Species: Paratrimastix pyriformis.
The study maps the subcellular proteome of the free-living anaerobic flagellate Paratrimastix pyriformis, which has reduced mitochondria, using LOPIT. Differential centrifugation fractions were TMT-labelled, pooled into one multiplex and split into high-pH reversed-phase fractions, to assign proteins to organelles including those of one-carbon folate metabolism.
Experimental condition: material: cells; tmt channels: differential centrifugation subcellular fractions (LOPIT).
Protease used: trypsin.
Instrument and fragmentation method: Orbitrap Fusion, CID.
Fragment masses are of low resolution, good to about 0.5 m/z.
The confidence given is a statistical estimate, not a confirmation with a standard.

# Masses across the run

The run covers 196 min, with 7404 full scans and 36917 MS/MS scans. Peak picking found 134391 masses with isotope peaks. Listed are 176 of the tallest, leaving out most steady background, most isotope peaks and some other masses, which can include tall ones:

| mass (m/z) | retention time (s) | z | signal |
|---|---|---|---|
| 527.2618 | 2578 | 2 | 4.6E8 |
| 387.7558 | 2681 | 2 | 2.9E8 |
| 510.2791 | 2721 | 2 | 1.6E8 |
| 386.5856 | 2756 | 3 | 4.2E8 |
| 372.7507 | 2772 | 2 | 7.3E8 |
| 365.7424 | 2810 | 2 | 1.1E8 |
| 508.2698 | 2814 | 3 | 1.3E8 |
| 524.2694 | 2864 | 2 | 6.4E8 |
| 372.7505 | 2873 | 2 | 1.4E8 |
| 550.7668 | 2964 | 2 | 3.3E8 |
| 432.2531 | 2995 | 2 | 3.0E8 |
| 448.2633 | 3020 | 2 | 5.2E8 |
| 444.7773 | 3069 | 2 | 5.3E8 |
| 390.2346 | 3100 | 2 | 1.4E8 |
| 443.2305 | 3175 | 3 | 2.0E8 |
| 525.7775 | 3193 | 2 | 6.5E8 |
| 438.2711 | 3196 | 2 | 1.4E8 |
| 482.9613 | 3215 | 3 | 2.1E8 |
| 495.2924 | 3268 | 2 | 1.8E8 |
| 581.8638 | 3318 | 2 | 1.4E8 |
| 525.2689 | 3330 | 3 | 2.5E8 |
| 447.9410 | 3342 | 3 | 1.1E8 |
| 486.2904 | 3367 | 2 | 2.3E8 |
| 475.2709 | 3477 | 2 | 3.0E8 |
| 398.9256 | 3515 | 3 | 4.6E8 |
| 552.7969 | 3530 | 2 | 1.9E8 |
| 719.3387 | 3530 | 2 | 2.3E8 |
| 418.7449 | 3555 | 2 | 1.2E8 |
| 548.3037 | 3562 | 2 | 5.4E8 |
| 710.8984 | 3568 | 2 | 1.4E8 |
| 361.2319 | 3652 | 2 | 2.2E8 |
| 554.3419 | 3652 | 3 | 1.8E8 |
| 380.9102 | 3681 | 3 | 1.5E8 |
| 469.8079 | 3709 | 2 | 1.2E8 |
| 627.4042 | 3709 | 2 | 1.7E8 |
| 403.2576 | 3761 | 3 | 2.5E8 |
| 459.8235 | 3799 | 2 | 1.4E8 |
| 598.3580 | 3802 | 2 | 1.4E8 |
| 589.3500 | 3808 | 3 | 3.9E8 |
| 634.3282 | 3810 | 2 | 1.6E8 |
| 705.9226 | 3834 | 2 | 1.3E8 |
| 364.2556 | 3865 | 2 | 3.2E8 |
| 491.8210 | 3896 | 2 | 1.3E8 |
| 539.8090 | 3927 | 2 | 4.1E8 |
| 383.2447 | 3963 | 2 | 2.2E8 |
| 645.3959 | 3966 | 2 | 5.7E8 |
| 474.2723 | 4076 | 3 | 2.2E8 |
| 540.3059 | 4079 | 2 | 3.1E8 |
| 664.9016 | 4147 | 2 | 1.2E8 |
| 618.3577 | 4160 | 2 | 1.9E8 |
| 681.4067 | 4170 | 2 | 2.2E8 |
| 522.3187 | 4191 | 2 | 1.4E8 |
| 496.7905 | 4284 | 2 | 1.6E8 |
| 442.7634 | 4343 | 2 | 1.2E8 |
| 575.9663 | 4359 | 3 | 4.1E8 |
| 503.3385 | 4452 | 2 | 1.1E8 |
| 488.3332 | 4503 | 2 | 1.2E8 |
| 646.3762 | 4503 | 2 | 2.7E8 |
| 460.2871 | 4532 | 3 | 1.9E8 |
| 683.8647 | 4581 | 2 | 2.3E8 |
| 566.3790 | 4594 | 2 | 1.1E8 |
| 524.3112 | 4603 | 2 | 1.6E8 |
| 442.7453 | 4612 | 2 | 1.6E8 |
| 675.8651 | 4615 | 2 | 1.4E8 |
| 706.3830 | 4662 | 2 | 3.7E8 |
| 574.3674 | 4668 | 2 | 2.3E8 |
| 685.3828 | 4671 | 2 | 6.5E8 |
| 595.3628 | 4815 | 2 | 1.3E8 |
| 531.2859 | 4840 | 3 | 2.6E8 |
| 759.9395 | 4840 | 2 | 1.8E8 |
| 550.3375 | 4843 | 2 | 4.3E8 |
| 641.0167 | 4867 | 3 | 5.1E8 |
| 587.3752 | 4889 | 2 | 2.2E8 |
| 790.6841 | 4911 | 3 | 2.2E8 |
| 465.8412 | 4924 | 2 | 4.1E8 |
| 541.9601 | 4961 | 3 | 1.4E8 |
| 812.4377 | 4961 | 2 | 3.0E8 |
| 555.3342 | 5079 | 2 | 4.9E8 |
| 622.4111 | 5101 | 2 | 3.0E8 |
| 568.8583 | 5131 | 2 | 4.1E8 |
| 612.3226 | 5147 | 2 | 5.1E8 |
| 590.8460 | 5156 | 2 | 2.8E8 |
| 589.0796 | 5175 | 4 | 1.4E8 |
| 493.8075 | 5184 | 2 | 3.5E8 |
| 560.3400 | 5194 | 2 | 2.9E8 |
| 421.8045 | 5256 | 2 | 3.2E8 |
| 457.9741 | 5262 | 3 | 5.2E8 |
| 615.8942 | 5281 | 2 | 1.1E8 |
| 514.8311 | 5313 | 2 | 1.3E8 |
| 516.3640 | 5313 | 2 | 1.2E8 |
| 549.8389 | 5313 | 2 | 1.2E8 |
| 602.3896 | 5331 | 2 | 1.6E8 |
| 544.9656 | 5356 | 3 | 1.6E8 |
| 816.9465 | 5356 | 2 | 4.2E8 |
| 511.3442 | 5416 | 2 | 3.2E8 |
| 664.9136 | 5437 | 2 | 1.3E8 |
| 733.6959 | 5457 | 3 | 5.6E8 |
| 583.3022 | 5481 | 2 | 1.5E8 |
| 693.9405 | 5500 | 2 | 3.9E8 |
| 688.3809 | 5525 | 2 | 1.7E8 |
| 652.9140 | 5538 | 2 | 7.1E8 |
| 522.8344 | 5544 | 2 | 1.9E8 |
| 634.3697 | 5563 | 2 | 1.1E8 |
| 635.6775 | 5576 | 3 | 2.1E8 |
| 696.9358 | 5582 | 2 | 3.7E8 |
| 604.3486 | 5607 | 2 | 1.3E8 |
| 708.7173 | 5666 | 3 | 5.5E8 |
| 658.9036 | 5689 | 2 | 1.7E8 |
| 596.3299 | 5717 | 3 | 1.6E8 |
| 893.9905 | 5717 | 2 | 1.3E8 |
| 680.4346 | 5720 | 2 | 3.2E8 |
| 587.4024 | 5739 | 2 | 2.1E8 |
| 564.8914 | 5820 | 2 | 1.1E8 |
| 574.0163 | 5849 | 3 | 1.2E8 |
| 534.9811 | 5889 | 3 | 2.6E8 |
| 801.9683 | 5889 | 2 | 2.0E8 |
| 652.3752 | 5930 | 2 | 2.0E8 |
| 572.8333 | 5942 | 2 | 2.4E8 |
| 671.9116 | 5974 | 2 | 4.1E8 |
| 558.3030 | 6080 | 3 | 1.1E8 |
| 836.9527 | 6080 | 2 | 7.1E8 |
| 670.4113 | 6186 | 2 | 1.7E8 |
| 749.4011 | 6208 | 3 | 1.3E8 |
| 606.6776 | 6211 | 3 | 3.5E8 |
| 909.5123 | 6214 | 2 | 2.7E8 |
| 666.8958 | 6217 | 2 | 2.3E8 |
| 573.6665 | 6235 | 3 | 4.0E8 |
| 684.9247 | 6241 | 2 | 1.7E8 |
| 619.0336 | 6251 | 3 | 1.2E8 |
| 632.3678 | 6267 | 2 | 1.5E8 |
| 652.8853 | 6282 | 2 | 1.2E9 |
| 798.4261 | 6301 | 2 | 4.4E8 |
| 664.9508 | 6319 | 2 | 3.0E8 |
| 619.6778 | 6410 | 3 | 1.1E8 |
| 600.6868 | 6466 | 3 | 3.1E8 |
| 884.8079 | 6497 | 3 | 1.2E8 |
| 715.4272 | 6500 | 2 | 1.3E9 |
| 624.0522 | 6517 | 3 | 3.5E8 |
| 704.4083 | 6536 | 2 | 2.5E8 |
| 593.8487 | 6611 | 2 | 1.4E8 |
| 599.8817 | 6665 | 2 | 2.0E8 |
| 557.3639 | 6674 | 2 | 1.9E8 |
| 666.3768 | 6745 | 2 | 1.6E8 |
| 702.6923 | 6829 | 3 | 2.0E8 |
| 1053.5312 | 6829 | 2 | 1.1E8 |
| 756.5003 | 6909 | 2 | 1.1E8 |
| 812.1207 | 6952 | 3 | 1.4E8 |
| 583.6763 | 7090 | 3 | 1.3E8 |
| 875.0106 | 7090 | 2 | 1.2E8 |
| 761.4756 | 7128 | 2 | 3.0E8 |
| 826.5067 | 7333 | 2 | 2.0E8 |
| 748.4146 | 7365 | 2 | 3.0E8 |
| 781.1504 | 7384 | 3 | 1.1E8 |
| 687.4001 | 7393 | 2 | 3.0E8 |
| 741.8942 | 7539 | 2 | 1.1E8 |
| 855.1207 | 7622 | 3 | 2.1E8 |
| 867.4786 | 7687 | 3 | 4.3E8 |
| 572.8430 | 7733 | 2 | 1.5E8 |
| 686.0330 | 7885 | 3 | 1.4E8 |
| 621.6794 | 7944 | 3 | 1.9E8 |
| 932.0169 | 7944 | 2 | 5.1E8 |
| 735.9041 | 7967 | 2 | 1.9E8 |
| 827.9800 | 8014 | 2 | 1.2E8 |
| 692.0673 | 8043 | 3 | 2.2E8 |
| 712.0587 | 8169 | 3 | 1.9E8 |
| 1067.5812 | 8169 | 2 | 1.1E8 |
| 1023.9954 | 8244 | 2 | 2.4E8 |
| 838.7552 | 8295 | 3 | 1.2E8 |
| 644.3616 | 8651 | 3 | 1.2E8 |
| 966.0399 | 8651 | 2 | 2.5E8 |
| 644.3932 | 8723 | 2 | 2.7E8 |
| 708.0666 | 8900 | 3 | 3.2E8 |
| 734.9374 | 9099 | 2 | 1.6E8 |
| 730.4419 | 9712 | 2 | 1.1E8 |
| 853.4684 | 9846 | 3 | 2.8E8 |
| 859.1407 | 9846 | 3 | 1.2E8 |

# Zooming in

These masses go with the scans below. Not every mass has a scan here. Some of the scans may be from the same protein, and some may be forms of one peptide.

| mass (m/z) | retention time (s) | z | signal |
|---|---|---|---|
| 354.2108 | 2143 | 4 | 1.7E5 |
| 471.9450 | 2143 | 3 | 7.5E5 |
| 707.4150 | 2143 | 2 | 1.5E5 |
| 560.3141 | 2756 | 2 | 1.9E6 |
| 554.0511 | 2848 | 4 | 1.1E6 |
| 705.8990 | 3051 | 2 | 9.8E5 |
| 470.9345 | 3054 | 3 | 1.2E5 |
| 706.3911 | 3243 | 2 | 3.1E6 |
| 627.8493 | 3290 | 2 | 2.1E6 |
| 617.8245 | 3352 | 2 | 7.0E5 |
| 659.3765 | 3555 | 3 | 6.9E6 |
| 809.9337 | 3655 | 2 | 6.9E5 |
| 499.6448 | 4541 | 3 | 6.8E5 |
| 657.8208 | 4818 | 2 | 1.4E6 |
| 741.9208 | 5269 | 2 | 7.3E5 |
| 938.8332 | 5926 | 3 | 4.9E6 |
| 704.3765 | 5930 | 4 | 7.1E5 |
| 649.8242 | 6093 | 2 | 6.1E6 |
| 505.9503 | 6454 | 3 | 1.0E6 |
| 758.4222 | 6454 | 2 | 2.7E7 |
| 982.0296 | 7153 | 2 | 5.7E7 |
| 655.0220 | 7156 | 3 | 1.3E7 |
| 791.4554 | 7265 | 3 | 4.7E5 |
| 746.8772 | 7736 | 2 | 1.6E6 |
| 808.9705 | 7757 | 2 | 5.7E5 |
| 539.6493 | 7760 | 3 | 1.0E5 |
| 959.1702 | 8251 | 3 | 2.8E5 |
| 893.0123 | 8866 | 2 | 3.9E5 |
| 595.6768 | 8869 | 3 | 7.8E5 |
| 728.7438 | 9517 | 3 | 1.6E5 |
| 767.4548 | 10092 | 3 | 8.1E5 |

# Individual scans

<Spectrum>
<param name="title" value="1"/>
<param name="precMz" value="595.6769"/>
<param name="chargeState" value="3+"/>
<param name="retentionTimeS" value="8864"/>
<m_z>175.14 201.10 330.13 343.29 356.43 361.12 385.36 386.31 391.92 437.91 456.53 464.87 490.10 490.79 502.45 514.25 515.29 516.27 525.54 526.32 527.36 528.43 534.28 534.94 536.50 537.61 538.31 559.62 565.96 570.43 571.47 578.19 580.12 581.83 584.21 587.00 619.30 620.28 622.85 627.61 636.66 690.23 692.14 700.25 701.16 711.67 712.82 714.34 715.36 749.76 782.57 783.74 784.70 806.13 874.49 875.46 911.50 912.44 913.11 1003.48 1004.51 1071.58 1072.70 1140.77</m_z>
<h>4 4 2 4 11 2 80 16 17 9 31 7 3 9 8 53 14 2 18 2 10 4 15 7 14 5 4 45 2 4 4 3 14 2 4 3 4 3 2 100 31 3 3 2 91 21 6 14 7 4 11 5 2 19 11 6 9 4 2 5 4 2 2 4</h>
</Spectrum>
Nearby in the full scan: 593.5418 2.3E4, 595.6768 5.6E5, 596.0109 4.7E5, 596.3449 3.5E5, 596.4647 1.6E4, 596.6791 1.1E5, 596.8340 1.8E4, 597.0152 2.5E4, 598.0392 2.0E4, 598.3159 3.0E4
Fragment assignments: 175.14 is y1 | 343.29 is b1 | 356.43 is b5++ | 385.36 is y3 | 386.31 is y3 M+1 | 391.92 is b6++ | 437.91 is y7++ | 456.53 is b7++ or b2 | 502.45 is y8++ | 514.25 is y4 | 515.29 is y4 M+1 | 527.36 is b3 | 528.43 is b3 M+1 | 536.50 is b8++ | 580.12 is b9++ | 627.61 is y5 or b10-H2O++ | 636.66 is b10++ | 701.16 is b11++ | 711.67 is b5 | 712.82 is b5 M+1 | 714.34 is y6 | 715.36 is y6 M+1 | 782.57 is b6 | 783.74 is b6 M+1 | 806.13 is b13++ | 874.49 is y7 | 875.46 is y7 M+1 | 911.50 is b7 | 912.44 is b7 M+1 | 1003.48 is y8 | 1071.58 is b8
Interpretation: (tmt)-LLAALAEC(cam)SLEPIR (99%)
Protein: Uncharacterized protein (PAPYR_5488, A0ABQ8UJX8)

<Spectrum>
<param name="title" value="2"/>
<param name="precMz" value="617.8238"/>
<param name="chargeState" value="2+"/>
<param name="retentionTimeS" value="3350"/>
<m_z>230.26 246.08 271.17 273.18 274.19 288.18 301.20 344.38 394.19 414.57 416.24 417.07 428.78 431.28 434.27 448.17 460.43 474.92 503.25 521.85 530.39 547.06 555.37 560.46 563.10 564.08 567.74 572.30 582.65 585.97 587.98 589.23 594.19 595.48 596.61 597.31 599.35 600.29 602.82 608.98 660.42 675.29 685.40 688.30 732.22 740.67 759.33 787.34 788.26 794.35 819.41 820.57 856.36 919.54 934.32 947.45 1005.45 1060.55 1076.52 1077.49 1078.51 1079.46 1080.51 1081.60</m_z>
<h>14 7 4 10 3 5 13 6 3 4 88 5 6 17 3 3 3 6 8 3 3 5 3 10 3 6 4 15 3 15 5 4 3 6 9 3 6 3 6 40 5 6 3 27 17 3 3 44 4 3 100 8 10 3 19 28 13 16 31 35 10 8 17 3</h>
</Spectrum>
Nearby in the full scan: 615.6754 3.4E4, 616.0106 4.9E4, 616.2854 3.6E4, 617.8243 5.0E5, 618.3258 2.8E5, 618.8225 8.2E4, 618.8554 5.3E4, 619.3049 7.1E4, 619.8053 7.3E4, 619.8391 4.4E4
Fragment assignments: 271.17 is y2-NH3 | 273.18 is a1 | 288.18 is y2 | 301.20 is b1 | 416.24 is b2 | 417.07 is b2 M+1 | 431.28 is y3-NH3 | 448.17 is y3 | 503.25 is b3 | 560.46 is b4 | 599.35 is b5-H2O | 608.98 is precursor-H2O++ | 675.29 is y6 | 688.30 is b6 | 787.34 is b7 | 788.26 is b7 M+1 | 819.41 is y8 | 820.57 is y8 M+1 | 934.32 is y9 | 947.45 is b8 | 1060.55 is b9
Interpretation: (tmt)-ADSGGAVC(cam)LR (99%)
Protein: Right handed beta helix domain-containing protein (PAPYR_1680, A0ABQ8UU65)

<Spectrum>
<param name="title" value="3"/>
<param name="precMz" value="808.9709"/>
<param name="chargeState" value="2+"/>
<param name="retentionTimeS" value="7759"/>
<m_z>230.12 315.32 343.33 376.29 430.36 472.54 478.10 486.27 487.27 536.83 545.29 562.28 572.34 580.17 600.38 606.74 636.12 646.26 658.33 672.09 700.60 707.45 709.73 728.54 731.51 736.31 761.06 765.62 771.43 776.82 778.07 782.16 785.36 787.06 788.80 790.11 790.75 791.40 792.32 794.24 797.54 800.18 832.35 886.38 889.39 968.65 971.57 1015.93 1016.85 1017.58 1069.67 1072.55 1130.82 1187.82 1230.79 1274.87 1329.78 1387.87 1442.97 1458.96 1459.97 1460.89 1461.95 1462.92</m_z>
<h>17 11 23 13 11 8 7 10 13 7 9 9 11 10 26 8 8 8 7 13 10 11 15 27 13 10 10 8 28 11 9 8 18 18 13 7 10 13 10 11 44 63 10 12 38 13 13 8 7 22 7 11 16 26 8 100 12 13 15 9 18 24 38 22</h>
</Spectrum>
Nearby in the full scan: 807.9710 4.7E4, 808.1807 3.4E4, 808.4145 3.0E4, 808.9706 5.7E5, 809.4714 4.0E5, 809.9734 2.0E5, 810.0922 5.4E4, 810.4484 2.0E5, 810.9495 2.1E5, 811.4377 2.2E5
Fragment assignments: 315.32 is a1 | 343.33 is b1 | 430.36 is b2 | 487.27 is b3 | 545.29 is y5 | 572.34 is a4 | 600.38 is b4 | 646.26 is y6 | 700.60 is a5 | 728.54 is b5 | 785.36 is b6 | 800.18 is precursor-H2O++ | 832.35 is y7 | 889.39 is y8 | 971.57 is b7 | 1017.58 is y9 | 1072.55 is b8 | 1130.82 is y10 | 1187.82 is y11 | 1230.79 is b10 | 1274.87 is y12 | 1329.78 is b11 | 1442.97 is b12
Interpretation: (tmt)-ISGLQGWTSAVLR (99%)
Protein: Uncharacterized protein (PAPYR_9701, A0ABQ8U9D9)

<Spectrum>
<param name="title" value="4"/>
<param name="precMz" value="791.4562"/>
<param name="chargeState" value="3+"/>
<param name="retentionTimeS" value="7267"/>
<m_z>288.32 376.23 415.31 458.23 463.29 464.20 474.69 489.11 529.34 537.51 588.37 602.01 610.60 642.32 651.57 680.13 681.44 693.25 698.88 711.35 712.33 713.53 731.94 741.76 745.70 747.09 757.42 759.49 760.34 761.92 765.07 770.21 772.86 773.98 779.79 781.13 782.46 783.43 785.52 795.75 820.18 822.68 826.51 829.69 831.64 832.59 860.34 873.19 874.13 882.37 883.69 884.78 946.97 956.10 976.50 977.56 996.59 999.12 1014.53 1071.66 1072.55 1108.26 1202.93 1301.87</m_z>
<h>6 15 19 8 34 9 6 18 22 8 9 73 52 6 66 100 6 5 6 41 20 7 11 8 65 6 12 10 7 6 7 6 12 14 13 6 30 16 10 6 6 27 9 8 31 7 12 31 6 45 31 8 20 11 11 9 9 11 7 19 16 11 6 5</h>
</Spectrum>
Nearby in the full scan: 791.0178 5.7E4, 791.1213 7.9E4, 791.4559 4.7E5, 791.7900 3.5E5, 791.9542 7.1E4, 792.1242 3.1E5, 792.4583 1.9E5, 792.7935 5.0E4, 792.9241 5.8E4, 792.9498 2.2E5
Fragment assignments: 376.23 is y1 | 415.31 is b3++ | 463.29 is y2 | 464.20 is y2 M+1 | 489.11 is b4++ | 537.51 is b5++ | 602.01 is b6++ | 610.60 is y3 | 651.57 is b7++ | 680.13 is b8++ | 698.88 is y11++ | 711.35 is y4 | 712.33 is y4 M+1 | 745.70 is b9++ | 772.86 is y12++ | 782.46 is y5 | 783.43 is y5 M+1 | 785.52 is precursor-H2O+++ | 822.68 is b11-H2O++ | 829.69 is b3 | 831.64 is b11++ | 873.19 is b12-H2O++ | 882.37 is b12++ | 883.69 is y6 | 884.78 is y6 M+1 | 946.97 is b13-NH3++ or b13-H2O++ | 976.50 is b4 | 996.59 is y7-H2O | 999.12 is b14++ | 1014.53 is y7 | 1071.66 is y8 | 1072.55 is y8 M+1 | 1202.93 is b6 | 1301.87 is b7
Interpretation: (tmt)-K(tmt)IEFPEVGMTATFSK(tmt) (99%)
Protein: Cancer susceptibility candidate protein 1 (PAPYR_5286, A0ABQ8UM48)

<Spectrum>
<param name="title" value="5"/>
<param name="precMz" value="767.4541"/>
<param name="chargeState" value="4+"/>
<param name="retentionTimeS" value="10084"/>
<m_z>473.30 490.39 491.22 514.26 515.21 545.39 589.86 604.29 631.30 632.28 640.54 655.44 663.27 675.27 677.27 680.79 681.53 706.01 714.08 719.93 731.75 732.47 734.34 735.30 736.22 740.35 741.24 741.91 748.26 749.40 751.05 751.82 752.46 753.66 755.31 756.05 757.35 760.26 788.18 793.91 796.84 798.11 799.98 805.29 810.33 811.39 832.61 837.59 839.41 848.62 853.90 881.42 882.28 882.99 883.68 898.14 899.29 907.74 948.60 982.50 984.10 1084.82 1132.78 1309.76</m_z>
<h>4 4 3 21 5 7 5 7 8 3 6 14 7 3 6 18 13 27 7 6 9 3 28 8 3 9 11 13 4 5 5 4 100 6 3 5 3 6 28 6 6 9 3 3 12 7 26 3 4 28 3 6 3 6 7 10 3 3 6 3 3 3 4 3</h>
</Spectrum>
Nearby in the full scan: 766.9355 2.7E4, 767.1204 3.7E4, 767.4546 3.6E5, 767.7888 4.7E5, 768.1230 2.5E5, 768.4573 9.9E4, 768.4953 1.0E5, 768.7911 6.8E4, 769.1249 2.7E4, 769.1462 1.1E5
Fragment assignments: nothing assigned
Interpretation: unassigned

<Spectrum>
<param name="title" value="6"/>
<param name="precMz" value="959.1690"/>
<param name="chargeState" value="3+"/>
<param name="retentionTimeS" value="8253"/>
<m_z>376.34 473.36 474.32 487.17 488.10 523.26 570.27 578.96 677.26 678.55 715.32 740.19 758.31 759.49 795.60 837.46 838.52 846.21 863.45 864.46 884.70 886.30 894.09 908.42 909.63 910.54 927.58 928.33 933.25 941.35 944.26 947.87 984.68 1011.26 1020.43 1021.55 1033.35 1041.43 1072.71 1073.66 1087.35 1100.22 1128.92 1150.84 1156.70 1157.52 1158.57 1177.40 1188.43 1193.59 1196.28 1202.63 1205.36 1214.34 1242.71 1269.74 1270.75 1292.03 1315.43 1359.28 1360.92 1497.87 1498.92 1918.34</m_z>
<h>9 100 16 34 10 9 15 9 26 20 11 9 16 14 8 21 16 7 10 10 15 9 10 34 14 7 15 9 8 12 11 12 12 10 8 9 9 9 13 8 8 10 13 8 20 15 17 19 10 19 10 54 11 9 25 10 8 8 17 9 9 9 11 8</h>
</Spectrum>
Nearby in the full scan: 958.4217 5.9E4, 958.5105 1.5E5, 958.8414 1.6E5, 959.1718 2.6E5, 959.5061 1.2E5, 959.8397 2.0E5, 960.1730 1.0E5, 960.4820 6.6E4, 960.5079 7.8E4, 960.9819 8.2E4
Fragment assignments: 376.34 is y1 | 473.36 is y2 | 474.32 is y2 M+1 | 487.17 is b3 | 488.10 is b3 M+1 | 578.96 is b10++ | 677.26 is y4 | 740.19 is b6-H2O or b13-H2O++ | 758.31 is b6 | 837.46 is y5 | 863.45 is b16++ | 908.42 is y6 | 984.68 is b18++ | 1011.26 is y17++ or b19-H2O++ | 1020.43 is b19++ | 1021.55 is y7 | 1100.22 is b20++ | 1128.92 is b21++ | 1150.84 is y8 | 1156.70 is b10 | 1157.52 is b10 M+1 | 1269.74 is b11 | 1270.75 is b11 M+1 | 1497.87 is b13
Interpretation: (tmt)-DAAPSSPTTVLDLGNGEIAC(cam)GFPK(tmt) (99%)
Protein: Right handed beta helix domain-containing protein (PAPYR_1680, A0ABQ8UU65)

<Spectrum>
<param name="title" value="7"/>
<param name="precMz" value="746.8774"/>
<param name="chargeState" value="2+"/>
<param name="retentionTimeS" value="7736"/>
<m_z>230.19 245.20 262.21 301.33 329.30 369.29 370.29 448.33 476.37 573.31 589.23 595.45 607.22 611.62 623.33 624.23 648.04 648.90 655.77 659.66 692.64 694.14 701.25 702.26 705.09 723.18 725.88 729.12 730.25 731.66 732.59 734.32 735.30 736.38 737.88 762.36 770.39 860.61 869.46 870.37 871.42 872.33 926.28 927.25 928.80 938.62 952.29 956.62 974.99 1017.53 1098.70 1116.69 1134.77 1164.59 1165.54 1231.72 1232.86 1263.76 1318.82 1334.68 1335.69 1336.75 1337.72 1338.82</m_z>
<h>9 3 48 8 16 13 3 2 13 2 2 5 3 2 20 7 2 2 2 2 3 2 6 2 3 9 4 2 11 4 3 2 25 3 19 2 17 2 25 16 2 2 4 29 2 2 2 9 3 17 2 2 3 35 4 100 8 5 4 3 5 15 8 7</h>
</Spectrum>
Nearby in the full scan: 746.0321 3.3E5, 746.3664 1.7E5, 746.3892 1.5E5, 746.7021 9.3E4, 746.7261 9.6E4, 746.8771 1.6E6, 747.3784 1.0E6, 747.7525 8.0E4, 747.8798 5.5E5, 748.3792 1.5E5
Fragment assignments: 245.20 is y2-NH3 | 262.21 is y2 | 301.33 is a1 | 329.30 is b1 | 448.33 is a2 | 476.37 is b2 | 595.45 is a3 | 607.22 is y5-NH3 | 623.33 is b3 | 723.18 is y6 | 737.88 is precursor-H2O++ | 770.39 is b4 | 869.46 is b5 | 938.62 is b6-H2O | 956.62 is b6 | 1017.53 is y8 | 1098.70 is b7-H2O | 1116.69 is b7 | 1164.59 is y9 | 1165.54 is y9 M+1 | 1231.72 is b8 | 1232.86 is b8 M+1 | 1318.82 is b9
Interpretation: (tmt)-VFFFVSC(cam)DSR (99%)
Protein: Coiled-coil protein (PAPYR_6989, A0ABQ8UDZ8)

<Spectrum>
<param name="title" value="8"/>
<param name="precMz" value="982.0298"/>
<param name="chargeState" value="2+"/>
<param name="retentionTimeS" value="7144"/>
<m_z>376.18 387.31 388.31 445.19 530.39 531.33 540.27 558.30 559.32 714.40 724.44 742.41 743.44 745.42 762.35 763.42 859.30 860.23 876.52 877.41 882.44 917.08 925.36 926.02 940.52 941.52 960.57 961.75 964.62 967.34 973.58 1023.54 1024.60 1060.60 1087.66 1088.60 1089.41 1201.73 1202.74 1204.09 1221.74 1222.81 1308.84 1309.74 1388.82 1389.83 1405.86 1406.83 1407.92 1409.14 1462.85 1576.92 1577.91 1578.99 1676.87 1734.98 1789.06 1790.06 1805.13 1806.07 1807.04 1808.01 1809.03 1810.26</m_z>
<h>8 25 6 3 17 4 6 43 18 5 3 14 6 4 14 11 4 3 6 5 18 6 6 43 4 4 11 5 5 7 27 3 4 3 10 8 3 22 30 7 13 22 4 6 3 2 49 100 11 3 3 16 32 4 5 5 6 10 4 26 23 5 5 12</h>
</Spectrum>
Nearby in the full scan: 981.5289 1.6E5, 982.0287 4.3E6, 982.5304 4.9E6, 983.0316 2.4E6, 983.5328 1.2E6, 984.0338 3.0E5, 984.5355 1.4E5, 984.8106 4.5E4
Fragment assignments: 387.31 is y3 | 388.31 is y3 M+1 | 530.39 is a3 | 540.27 is b3-H2O | 558.30 is b3 | 559.32 is b3 M+1 | 714.40 is a5 | 724.44 is b5-H2O | 742.41 is b5 | 743.44 is b5 M+1 | 745.42 is y6-NH3 | 762.35 is y6 | 876.52 is y7 | 877.41 is y7 M+1 | 882.44 is y13++ | 940.52 is b7 | 1023.54 is y8 | 1087.66 is b8 | 1088.60 is b8 M+1 | 1201.73 is b9 | 1221.74 is y10 | 1308.84 is y11 | 1388.82 is y12-NH3 | 1389.83 is y12-NH3 M+1 | 1405.86 is y12 | 1576.92 is b12 | 1789.06 is b14
Interpretation: (ac)-ASK(tmt)PSPTFNPYDVLR (99%)
Protein: Uncharacterized protein (PAPYR_10869, A0ABQ8U4Z2)

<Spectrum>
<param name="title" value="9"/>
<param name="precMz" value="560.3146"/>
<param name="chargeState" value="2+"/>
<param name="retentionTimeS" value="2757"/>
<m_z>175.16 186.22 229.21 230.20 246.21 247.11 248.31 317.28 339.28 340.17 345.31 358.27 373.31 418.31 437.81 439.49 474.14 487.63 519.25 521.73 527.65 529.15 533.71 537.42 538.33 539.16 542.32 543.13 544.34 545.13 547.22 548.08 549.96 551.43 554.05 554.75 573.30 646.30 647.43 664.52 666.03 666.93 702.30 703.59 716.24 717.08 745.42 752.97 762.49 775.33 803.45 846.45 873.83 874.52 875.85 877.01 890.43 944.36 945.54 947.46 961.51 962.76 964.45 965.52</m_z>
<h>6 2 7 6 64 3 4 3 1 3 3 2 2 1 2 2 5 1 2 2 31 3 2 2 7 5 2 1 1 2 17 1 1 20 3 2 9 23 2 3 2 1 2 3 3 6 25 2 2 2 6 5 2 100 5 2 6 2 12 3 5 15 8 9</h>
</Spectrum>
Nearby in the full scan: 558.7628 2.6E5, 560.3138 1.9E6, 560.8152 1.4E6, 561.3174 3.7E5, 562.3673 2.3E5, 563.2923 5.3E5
Fragment assignments: 175.16 is y1 | 246.21 is y2 | 317.28 is b1 | 519.25 is a3 | 547.22 is b3 | 548.08 is b3 M+1 | 551.43 is precursor-H2O++ | 573.30 is y5 | 646.30 is b4 | 647.43 is b4 M+1 | 702.30 is y6 | 745.42 is b5 | 803.45 is y7 | 846.45 is a6 | 874.52 is b6 | 945.54 is b7
Interpretation: (tmt)-STEVVEAR (99%)
Protein: Cancer susceptibility candidate protein 1 (PAPYR_5286, A0ABQ8UM48)

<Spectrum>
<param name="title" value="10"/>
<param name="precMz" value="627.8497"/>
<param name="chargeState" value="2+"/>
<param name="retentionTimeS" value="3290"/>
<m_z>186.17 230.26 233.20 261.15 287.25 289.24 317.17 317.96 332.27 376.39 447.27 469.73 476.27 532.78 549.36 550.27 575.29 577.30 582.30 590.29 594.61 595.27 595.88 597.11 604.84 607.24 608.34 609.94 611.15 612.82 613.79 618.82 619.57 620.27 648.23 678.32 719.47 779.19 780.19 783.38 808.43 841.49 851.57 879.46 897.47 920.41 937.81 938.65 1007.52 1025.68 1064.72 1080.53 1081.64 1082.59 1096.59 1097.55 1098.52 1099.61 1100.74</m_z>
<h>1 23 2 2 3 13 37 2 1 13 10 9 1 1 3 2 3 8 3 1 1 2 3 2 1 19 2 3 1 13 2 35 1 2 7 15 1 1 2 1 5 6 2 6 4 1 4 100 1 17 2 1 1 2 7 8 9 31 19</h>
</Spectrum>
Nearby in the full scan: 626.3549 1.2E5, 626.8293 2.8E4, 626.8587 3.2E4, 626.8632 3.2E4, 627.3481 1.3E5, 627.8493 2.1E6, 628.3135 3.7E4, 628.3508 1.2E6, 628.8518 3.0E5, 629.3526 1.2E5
Fragment assignments: 289.24 is a1 | 317.17 is b1 | 376.39 is y1 | 447.27 is y2 | 469.73 is y6++ | 549.36 is a3 | 577.30 is b3 | 607.24 is y3 | 608.34 is y3 M+1 | 618.82 is precursor-H2O++ | 620.27 is a4 | 648.23 is b4 | 678.32 is y4 | 808.43 is b5 | 841.49 is y5 | 879.46 is b6 | 938.65 is y6
Interpretation: (tmt)-SPYAC(cam)AK(tmt) (99%)
Protein: GDP-mannose 4,6-dehydratase (PAPYR_3351, A0ABQ8US38)

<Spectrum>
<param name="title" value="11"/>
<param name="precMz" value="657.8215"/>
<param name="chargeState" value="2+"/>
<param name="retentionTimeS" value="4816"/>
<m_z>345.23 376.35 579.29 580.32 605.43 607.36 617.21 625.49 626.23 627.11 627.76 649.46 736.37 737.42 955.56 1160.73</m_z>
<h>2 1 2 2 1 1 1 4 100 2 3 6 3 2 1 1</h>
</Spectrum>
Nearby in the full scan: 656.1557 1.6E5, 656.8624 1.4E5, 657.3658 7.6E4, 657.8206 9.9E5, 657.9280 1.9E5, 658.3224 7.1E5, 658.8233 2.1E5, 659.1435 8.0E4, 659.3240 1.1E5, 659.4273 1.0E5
Fragment assignments: 345.23 is b1 | 607.36 is b3 | 736.37 is b4
Interpretation: (tmt)-DYVEAM(ox)WR (90%)
Protein: GDP-mannose 4,6-dehydratase (PAPYR_3351, A0ABQ8US38)

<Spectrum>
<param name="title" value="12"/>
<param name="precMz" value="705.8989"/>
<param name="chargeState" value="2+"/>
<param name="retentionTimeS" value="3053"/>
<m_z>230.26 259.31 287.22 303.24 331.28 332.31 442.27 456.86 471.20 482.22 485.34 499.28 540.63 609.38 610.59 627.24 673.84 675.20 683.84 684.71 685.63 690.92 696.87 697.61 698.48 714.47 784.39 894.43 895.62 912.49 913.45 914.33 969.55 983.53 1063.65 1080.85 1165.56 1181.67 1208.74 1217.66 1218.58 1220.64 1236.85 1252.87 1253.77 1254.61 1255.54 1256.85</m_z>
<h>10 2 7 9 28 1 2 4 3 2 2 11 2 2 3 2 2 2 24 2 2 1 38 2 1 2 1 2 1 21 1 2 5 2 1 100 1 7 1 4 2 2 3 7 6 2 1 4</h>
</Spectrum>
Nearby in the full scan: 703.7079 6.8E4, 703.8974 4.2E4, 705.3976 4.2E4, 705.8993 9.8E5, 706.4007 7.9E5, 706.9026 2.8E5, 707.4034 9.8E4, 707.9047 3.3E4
Fragment assignments: 303.24 is a1 | 331.28 is b1 | 442.27 is y4 | 456.86 is y9++ | 471.20 is a3 | 499.28 is y5 or b3 | 696.87 is precursor-H2O++ | 912.49 is y9 or b7 | 969.55 is b8 | 983.53 is y10 | 1236.85 is b11
Interpretation: (tmt)-TPAPTSQGPVAR (99%)
Protein: Uncharacterized protein (PAPYR_10869, A0ABQ8U4Z2)

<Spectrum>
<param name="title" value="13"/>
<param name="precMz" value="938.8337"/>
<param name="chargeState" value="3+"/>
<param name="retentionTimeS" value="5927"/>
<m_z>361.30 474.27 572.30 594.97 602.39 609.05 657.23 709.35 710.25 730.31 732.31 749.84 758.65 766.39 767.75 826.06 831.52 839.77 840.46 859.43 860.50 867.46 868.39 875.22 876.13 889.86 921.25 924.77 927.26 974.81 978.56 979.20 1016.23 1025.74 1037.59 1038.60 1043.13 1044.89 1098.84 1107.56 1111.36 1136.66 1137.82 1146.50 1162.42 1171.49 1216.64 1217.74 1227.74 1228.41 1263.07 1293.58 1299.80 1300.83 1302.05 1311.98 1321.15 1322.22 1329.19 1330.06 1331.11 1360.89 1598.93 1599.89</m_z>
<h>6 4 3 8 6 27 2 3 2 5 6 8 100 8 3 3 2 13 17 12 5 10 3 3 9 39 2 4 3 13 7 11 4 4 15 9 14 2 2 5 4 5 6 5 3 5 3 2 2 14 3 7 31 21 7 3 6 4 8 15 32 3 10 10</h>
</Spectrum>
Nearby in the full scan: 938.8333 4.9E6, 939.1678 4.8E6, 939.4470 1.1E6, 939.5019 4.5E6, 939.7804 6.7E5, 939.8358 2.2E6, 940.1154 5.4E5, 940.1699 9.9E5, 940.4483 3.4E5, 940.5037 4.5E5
Fragment assignments: 474.27 is b2 | 602.39 is b3 | 609.05 is b6++ | 709.35 is y6 | 730.31 is b4 | 758.65 is b9++ | 766.39 is y7 | 839.77 is b10++ | 859.43 is b5 | 860.50 is b5 M+1 | 867.46 is y8 | 868.39 is y8 M+1 | 889.86 is b11++ | 974.81 is b13++ | 978.56 is y16++ | 1037.59 is y10 | 1038.60 is y10 M+1 | 1043.13 is y17++ | 1136.66 is y11 | 1216.64 is b6 | 1217.74 is b6 M+1 | 1299.80 is y12 | 1300.83 is y12 M+1 | 1598.93 is y15 | 1599.89 is y15 M+1
Interpretation: (tmt)-MLQQEK(tmt)PSDYVVATGNAYSVR (99%)
Protein: GDP-mannose 4,6-dehydratase (PAPYR_3351, A0ABQ8US38)

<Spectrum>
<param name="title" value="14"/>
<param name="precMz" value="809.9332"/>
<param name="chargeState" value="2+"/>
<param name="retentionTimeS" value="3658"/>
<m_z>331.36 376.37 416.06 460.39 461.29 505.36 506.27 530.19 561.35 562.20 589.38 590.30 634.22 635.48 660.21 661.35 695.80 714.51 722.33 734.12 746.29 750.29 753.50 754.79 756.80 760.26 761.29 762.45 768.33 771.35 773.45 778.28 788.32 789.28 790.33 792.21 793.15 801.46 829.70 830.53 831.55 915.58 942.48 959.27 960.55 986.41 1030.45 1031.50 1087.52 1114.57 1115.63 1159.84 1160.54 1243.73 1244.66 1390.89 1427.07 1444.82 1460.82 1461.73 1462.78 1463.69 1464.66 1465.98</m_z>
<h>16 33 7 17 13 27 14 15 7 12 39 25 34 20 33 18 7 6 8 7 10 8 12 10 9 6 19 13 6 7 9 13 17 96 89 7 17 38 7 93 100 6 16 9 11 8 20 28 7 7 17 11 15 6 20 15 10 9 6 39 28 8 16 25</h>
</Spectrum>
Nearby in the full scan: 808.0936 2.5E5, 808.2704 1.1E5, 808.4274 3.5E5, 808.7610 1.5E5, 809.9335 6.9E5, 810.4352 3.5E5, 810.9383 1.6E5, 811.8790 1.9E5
Fragment assignments: 331.36 is b1 | 376.37 is y1 | 416.06 is y5++ | 460.39 is b2 | 505.36 is y2 | 561.35 is a3 | 589.38 is b3 | 634.22 is y3 | 660.21 is b4 | 661.35 is b4 M+1 | 771.35 is b5-H2O | 789.28 is b5 | 830.53 is y5 | 942.48 is y6-NH3 | 1030.45 is y7 | 1114.57 is b8 | 1159.84 is y8 | 1243.73 is b9
Interpretation: (tmt)-TEEAEPVEEK(tmt) (99%)
Protein: Uncharacterized protein (PAPYR_10869, A0ABQ8U4Z2)

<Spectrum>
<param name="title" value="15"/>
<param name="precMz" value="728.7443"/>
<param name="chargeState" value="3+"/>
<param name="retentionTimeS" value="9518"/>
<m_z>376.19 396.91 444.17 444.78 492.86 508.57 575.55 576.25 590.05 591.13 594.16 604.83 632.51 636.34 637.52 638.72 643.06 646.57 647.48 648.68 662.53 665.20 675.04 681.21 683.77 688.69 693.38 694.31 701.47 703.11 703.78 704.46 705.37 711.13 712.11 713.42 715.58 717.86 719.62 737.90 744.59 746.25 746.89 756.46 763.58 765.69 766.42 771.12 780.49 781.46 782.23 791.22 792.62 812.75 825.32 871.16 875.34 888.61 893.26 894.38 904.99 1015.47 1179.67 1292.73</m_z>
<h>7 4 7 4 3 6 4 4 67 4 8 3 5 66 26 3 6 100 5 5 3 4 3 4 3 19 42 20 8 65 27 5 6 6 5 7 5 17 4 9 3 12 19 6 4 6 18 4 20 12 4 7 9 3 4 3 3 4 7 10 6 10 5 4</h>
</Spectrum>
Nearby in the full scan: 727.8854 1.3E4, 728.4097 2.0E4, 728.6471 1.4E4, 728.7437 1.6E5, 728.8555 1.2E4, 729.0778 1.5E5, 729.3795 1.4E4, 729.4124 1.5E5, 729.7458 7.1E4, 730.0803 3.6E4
Fragment assignments: 376.19 is y1 | 590.05 is b8++ | 636.34 is y3 | 637.52 is y3 M+1 | 646.57 is b9++ | 693.38 is y4 | 694.31 is y4 M+1 | 703.11 is b10++ | 737.90 is b11-H2O++ or b11-NH3++ | 746.89 is b11++ | 756.46 is b5 | 780.49 is y5 | 781.46 is y5 M+1 | 904.99 is b14++ | 1015.47 is b7
Interpretation: (tmt)-GNLEIMQYLLSGPYK(tmt) (98%)
Protein: Uncharacterized protein (PAPYR_4132, A0ABQ8UQW4)

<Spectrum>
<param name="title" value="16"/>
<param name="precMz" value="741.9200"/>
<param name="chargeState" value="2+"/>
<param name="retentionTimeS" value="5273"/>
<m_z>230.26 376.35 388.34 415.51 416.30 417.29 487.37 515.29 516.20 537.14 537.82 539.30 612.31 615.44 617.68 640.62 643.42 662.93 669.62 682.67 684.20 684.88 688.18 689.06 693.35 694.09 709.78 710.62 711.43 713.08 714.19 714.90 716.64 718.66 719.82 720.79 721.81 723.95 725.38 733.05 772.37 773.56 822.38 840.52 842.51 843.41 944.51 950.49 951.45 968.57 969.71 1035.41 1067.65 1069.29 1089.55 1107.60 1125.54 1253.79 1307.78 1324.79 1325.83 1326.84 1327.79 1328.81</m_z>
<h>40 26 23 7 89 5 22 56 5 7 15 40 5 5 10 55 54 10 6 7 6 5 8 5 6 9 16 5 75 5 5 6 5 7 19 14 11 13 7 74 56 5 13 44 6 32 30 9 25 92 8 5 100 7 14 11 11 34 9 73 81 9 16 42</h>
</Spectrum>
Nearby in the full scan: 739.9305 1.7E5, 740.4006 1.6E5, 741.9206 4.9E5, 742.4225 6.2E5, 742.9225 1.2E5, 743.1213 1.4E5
Fragment assignments: 376.35 is y1 | 388.34 is a1 | 416.30 is b1 | 417.29 is b1 M+1 | 487.37 is a2 | 515.29 is b2 | 516.20 is b2 M+1 | 539.30 is y2 | 615.44 is a3 | 640.62 is y3 | 643.42 is b3 | 693.35 is y4-H2O | 711.43 is y4 | 733.05 is precursor-H2O++ | 772.37 is b4 | 773.56 is b4 M+1 | 840.52 is y5 | 843.41 is b5 | 944.51 is b6 | 950.49 is y6-H2O | 951.45 is y6-NH3 | 968.57 is y6 | 969.71 is y6 M+1 | 1067.65 is y7 | 1089.55 is b7-H2O | 1107.60 is b7
Interpretation: (tmt)-WVQEATYK(tmt) (99%)
Protein: Right handed beta helix domain-containing protein (PAPYR_1680, A0ABQ8UU65)

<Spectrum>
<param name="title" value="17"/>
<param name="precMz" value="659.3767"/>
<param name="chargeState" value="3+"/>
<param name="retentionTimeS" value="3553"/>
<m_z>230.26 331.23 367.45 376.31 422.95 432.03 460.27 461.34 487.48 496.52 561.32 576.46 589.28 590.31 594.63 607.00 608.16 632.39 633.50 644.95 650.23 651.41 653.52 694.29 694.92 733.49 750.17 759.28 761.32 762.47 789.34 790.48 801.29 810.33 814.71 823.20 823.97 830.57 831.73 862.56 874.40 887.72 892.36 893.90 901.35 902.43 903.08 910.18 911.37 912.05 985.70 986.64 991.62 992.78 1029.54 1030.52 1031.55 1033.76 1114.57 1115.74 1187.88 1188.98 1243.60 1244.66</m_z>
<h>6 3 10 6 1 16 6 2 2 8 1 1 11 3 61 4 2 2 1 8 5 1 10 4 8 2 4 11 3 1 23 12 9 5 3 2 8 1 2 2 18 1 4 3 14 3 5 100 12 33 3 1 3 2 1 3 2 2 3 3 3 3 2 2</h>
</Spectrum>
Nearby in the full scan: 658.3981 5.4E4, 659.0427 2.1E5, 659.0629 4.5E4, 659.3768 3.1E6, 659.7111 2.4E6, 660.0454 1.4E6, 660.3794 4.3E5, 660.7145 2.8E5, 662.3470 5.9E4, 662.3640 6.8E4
Against scan 14, this peptide measures about 357.26 Da heavier. Recurring here: scan 14's b1, b2, b3, b5, b8, b9 and y1. Moved by the same mass, divided by the ion's charge: that scan's y2 to 862.56 (y3 here), y3 to 991.62 (y4 here), y5 to 1187.88 (y6 here), y5++ to 594.63 (y6++ here).
Fragment assignments: 331.23 is b1 | 367.45 is y2++ | 376.31 is y1 | 432.03 is y3++ | 460.27 is b2 | 461.34 is b2 M+1 | 496.52 is y4++ | 589.28 is b3 | 590.31 is b3 M+1 | 594.63 is y6++ | 653.52 is precursor-H2O+++ | 694.29 is y8++ | 733.49 is y2 | 759.28 is y9++ | 789.34 is b5 | 790.48 is b5 M+1 | 801.29 is b10++ | 862.56 is y3 | 991.62 is y4 | 992.78 is y4 M+1 | 1114.57 is b8 | 1187.88 is y6 | 1243.60 is b9
Interpretation: (tmt)-TEEAEPVEEK(tmt)K(tmt) (99%)
Protein: Uncharacterized protein (PAPYR_10869, A0ABQ8U4Z2)

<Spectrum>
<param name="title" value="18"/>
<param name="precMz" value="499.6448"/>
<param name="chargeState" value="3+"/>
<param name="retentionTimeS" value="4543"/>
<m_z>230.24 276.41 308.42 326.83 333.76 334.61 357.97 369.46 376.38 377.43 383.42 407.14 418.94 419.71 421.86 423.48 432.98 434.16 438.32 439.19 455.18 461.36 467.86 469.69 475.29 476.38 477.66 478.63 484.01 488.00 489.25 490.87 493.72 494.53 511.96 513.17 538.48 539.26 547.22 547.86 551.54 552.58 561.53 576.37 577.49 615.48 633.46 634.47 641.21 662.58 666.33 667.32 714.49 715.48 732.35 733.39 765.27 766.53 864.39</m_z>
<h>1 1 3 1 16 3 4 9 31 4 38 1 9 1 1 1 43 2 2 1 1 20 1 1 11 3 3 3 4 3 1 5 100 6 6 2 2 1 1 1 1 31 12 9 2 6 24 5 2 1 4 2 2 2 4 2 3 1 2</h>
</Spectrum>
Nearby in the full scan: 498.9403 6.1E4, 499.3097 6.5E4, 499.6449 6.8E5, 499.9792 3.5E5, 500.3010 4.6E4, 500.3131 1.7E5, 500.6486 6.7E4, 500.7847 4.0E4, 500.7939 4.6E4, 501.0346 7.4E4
Fragment assignments: 333.76 is b4++ | 376.38 is y1 | 377.43 is y1 M+1 | 383.42 is b5++ | 432.98 is b6++ | 438.32 is b2 | 461.36 is b7++ | 475.29 is y2 | 476.38 is y2 M+1 | 493.72 is precursor-H2O+++ | 511.96 is b8++ | 552.58 is b9-H2O++ | 561.53 is b9++ | 576.37 is y3 | 577.49 is y3 M+1 | 615.48 is y4-H2O | 633.46 is y4 | 634.47 is y4 M+1 | 666.33 is b4 | 667.32 is b4 M+1 | 732.35 is y5 | 733.39 is y5 M+1 | 765.27 is b5
Interpretation: (tmt)-AHLDVVGTVK(tmt) (99%)
Protein: Cancer susceptibility candidate protein 1 (PAPYR_5286, A0ABQ8UM48)

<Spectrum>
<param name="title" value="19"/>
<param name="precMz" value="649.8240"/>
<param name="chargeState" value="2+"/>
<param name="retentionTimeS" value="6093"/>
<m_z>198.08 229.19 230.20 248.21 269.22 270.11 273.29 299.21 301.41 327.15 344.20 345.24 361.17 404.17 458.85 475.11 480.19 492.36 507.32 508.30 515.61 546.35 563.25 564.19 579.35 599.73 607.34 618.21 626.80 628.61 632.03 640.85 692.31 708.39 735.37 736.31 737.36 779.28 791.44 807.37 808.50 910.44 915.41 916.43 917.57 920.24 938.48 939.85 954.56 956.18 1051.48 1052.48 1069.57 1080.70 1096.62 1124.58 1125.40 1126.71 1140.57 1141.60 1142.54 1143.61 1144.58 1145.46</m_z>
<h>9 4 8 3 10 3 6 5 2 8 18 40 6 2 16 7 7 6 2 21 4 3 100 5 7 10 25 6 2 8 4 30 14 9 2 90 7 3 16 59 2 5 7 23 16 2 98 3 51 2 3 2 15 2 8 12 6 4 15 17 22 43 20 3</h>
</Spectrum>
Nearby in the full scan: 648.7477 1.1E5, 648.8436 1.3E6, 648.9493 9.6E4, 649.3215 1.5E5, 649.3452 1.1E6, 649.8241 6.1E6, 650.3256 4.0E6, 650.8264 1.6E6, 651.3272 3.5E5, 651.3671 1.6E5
Compared with scan 11, this peptide measures about 16.00 Da lighter. Recurring here: that scan's b1, b3 and b4.
Fragment assignments: 344.20 is y2-NH3 | 345.24 is b1 | 361.17 is y2 | 492.36 is y3 | 508.30 is b2 | 546.35 is y4-NH3 | 563.25 is y4 | 564.19 is y4 M+1 | 579.35 is a3 | 607.34 is b3 | 640.85 is precursor-H2O++ | 692.31 is y5 | 708.39 is a4 | 736.31 is b4 | 737.36 is b4 M+1 | 791.44 is y6 | 807.37 is b5 | 808.50 is b5 M+1 | 910.44 is a6 | 938.48 is b6 | 954.56 is y7 | 1096.62 is a7 | 1124.58 is b7 | 1125.40 is b7 M+1
Interpretation: (tmt)-DYVEAMWR (99%)
Protein: GDP-mannose 4,6-dehydratase (PAPYR_3351, A0ABQ8US38)

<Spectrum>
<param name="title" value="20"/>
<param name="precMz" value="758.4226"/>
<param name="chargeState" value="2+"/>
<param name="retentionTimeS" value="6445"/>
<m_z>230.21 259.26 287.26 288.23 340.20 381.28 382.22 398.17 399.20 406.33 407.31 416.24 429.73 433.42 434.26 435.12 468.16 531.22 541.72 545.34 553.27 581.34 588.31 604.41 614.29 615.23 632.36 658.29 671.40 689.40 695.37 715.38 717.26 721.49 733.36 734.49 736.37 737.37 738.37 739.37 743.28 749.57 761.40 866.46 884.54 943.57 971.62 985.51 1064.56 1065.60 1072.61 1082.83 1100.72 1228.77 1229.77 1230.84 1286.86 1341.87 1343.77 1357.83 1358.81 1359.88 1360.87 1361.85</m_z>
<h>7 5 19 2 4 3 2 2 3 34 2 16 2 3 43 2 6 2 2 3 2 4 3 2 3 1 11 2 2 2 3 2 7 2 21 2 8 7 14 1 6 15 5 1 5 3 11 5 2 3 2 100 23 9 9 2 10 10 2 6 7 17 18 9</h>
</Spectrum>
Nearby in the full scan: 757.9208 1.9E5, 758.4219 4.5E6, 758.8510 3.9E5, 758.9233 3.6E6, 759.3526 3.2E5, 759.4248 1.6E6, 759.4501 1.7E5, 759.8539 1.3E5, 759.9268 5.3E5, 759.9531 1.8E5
Fragment assignments: 259.26 is a1 | 287.26 is b1 | 399.20 is y3-NH3 | 406.33 is a2 | 416.24 is y3 or b2-H2O | 434.26 is b2 | 435.12 is b2 M+1 | 531.22 is b3 | 545.34 is y4 | 604.41 is a4 | 614.29 is b4-H2O | 615.23 is b4-H2O M+1 | 632.36 is b4 | 738.37 is y6-NH3 | 739.37 is y6-NH3 M+1 | 749.57 is precursor-H2O++ | 761.40 is b5 | 884.54 is y7 | 943.57 is a7 | 971.62 is b7 | 985.51 is y8 | 1065.60 is y9-NH3 | 1082.83 is y9 | 1100.72 is b8 | 1228.77 is b9 | 1229.77 is y10 | 1230.84 is y10 M+1 | 1341.87 is b10
Interpretation: (tmt)-GFPTEPLEQLR (99%)
Protein: pyruvate, phosphate dikinase (PAPYR_9710, A0ABQ8UCJ7)

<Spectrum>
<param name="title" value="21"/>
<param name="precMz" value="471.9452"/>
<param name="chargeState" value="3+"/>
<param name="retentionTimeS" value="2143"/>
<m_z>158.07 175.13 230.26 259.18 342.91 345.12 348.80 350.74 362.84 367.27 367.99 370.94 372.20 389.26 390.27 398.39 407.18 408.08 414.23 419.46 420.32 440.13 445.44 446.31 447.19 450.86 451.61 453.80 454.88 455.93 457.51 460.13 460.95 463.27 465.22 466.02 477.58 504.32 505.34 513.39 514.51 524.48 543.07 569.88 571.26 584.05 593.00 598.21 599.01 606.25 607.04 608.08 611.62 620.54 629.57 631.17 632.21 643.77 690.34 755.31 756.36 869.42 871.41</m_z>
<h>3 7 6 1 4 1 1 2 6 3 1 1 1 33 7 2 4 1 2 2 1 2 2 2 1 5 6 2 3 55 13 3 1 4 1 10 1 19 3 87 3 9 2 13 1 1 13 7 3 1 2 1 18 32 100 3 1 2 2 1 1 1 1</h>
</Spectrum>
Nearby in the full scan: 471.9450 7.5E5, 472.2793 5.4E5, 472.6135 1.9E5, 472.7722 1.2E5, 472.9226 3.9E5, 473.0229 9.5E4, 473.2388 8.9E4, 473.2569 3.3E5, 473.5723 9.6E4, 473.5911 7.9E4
Fragment assignments: 158.07 is y1-NH3 | 175.13 is y1 | 362.84 is b2++ | 367.27 is b1 | 389.26 is y3 | 390.27 is y3 M+1 | 398.39 is b3++ | 455.93 is b4++ | 466.02 is precursor-H2O+++ | 504.32 is y4 | 505.34 is y4 M+1 | 513.39 is b5++ | 524.48 is y7++ | 569.88 is b6++ | 611.62 is b7-H2O++ | 620.54 is b7++ | 690.34 is y6
Interpretation: (tmt)-HK(tmt)ADDLTR (95%)
Protein: pyruvate, phosphate dikinase (PAPYR_9710, A0ABQ8UCJ7)

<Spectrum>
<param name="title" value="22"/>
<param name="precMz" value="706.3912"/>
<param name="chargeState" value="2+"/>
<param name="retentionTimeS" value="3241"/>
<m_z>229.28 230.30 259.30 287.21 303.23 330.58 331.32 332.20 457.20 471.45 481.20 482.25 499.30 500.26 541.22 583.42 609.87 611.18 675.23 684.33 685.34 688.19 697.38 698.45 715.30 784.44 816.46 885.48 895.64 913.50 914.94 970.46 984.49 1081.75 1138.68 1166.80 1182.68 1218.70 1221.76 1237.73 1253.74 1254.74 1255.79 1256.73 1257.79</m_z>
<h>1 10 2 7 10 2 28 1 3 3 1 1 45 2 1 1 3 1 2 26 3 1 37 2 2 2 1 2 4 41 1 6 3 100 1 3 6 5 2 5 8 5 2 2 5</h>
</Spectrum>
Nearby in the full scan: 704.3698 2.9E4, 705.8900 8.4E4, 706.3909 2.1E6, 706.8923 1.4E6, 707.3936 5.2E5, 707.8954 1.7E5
Fragment assignments: 303.23 is a1 | 331.32 is b1 | 457.20 is y9++ | 471.45 is a3 | 499.30 is y5 or b3 | 784.44 is b6 | 885.48 is a7 | 913.50 is y9 | 970.46 is b8 | 984.49 is y10 | 1081.75 is y11 | 1166.80 is b10 | 1237.73 is b11
Interpretation: (tmt)-TPAPTSQ(deam)GPVAR (40%); another sequence or form (60%)
Protein: Uncharacterized protein (PAPYR_10869, A0ABQ8U4Z2), if the peptide is right

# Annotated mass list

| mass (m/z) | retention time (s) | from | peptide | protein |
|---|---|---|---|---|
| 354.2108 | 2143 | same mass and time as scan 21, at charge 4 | (tmt)-HK(tmt)ADDLTR | pyruvate, phosphate dikinase (A0ABQ8UCJ7) |
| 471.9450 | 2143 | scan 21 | (tmt)-HK(tmt)ADDLTR | pyruvate, phosphate dikinase (A0ABQ8UCJ7) |
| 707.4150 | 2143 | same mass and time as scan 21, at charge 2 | (tmt)-HK(tmt)ADDLTR | pyruvate, phosphate dikinase (A0ABQ8UCJ7) |
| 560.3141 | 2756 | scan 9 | (tmt)-STEVVEAR | Cancer susceptibility candidate protein 1 (A0ABQ8UM48) |
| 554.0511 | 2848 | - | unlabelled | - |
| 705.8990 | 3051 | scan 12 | (tmt)-TPAPTSQGPVAR | Uncharacterized protein (A0ABQ8U4Z2) |
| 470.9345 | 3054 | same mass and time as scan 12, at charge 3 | (tmt)-TPAPTSQGPVAR | Uncharacterized protein (A0ABQ8U4Z2) |
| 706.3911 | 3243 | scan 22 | (tmt)-TPAPTSQ(deam)GPVAR (only a guess) | Uncharacterized protein (A0ABQ8U4Z2), if the peptide is right |
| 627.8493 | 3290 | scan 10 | (tmt)-SPYAC(cam)AK(tmt) | GDP-mannose 4,6-dehydratase (A0ABQ8US38) |
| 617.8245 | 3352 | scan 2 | (tmt)-ADSGGAVC(cam)LR | Right handed beta helix domain-containing protein (A0ABQ8UU65) |
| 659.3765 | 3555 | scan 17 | (tmt)-TEEAEPVEEK(tmt)K(tmt) | Uncharacterized protein (A0ABQ8U4Z2) |
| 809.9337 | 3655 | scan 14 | (tmt)-TEEAEPVEEK(tmt) | Uncharacterized protein (A0ABQ8U4Z2) |
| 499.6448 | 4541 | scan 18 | (tmt)-AHLDVVGTVK(tmt) | Cancer susceptibility candidate protein 1 (A0ABQ8UM48) |
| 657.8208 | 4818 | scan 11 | (tmt)-DYVEAM(ox)WR | GDP-mannose 4,6-dehydratase (A0ABQ8US38) |
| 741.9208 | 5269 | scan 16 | (tmt)-WVQEATYK(tmt) | Right handed beta helix domain-containing protein (A0ABQ8UU65) |
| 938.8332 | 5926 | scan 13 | (tmt)-MLQQEK(tmt)PSDYVVATGNAYSVR | GDP-mannose 4,6-dehydratase (A0ABQ8US38) |
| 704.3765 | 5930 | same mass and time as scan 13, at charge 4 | (tmt)-MLQQEK(tmt)PSDYVVATGNAYSVR | GDP-mannose 4,6-dehydratase (A0ABQ8US38) |
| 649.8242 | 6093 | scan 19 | (tmt)-DYVEAMWR | GDP-mannose 4,6-dehydratase (A0ABQ8US38) |
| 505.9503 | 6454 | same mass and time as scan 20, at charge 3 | (tmt)-GFPTEPLEQLR | pyruvate, phosphate dikinase (A0ABQ8UCJ7) |
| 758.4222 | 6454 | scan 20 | (tmt)-GFPTEPLEQLR | pyruvate, phosphate dikinase (A0ABQ8UCJ7) |
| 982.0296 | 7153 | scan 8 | (ac)-ASK(tmt)PSPTFNPYDVLR | Uncharacterized protein (A0ABQ8U4Z2) |
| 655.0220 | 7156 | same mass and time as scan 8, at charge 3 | (ac)-ASK(tmt)PSPTFNPYDVLR | Uncharacterized protein (A0ABQ8U4Z2) |
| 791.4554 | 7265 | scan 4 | (tmt)-K(tmt)IEFPEVGMTATFSK(tmt) | Cancer susceptibility candidate protein 1 (A0ABQ8UM48) |
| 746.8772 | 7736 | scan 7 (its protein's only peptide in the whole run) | (tmt)-VFFFVSC(cam)DSR | Coiled-coil protein (A0ABQ8UDZ8) (rests on one peptide) |
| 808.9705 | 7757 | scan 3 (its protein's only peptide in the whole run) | (tmt)-ISGLQGWTSAVLR | Uncharacterized protein (A0ABQ8U9D9) (rests on one peptide) |
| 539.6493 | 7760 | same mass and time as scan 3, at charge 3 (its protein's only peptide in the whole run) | (tmt)-ISGLQGWTSAVLR | Uncharacterized protein (A0ABQ8U9D9) (rests on one peptide) |
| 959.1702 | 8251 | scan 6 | (tmt)-DAAPSSPTTVLDLGNGEIAC(cam)GFPK(tmt) | Right handed beta helix domain-containing protein (A0ABQ8UU65) |
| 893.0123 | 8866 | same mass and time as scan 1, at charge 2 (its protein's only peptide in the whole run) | (tmt)-LLAALAEC(cam)SLEPIR | Uncharacterized protein (A0ABQ8UJX8) (rests on one peptide) |
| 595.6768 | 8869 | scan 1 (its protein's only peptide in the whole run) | (tmt)-LLAALAEC(cam)SLEPIR | Uncharacterized protein (A0ABQ8UJX8) (rests on one peptide) |
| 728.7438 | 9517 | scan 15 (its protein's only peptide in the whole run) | (tmt)-GNLEIMQYLLSGPYK(tmt) | Uncharacterized protein (A0ABQ8UQW4) (rests on one peptide) |
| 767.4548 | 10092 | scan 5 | unlabelled | - |

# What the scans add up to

- Scans 2, 6 and 16: 3 peptides of Right handed beta helix domain-containing protein (PAPYR_1680, A0ABQ8UU65). These scans cover residues 1402-1411 and 1669-1700 of its 1861 residues.
- Scans 4, 9 and 18: 3 peptides of Cancer susceptibility candidate protein 1 (PAPYR_5286, A0ABQ8UM48). These scans cover residues 40-47, 67-81 and 528-537 of its 572 residues.
- Scans 8, 12, 14 and 17: 4 peptides of Uncharacterized protein (PAPYR_10869, A0ABQ8U4Z2). These scans cover residues 2-39 of its 210 residues. Scan 22 may belong here too.
- Scans 10, 11, 13 and 19: 3 peptides of GDP-mannose 4,6-dehydratase (PAPYR_3351, A0ABQ8US38). These scans cover residues 171-177 and 248-276 of its 367 residues.
- Scans 20 and 21: 2 peptides of pyruvate, phosphate dikinase (PAPYR_9710, A0ABQ8UCJ7). These scans cover residues 6-13 and 212-222 of its 1028 residues.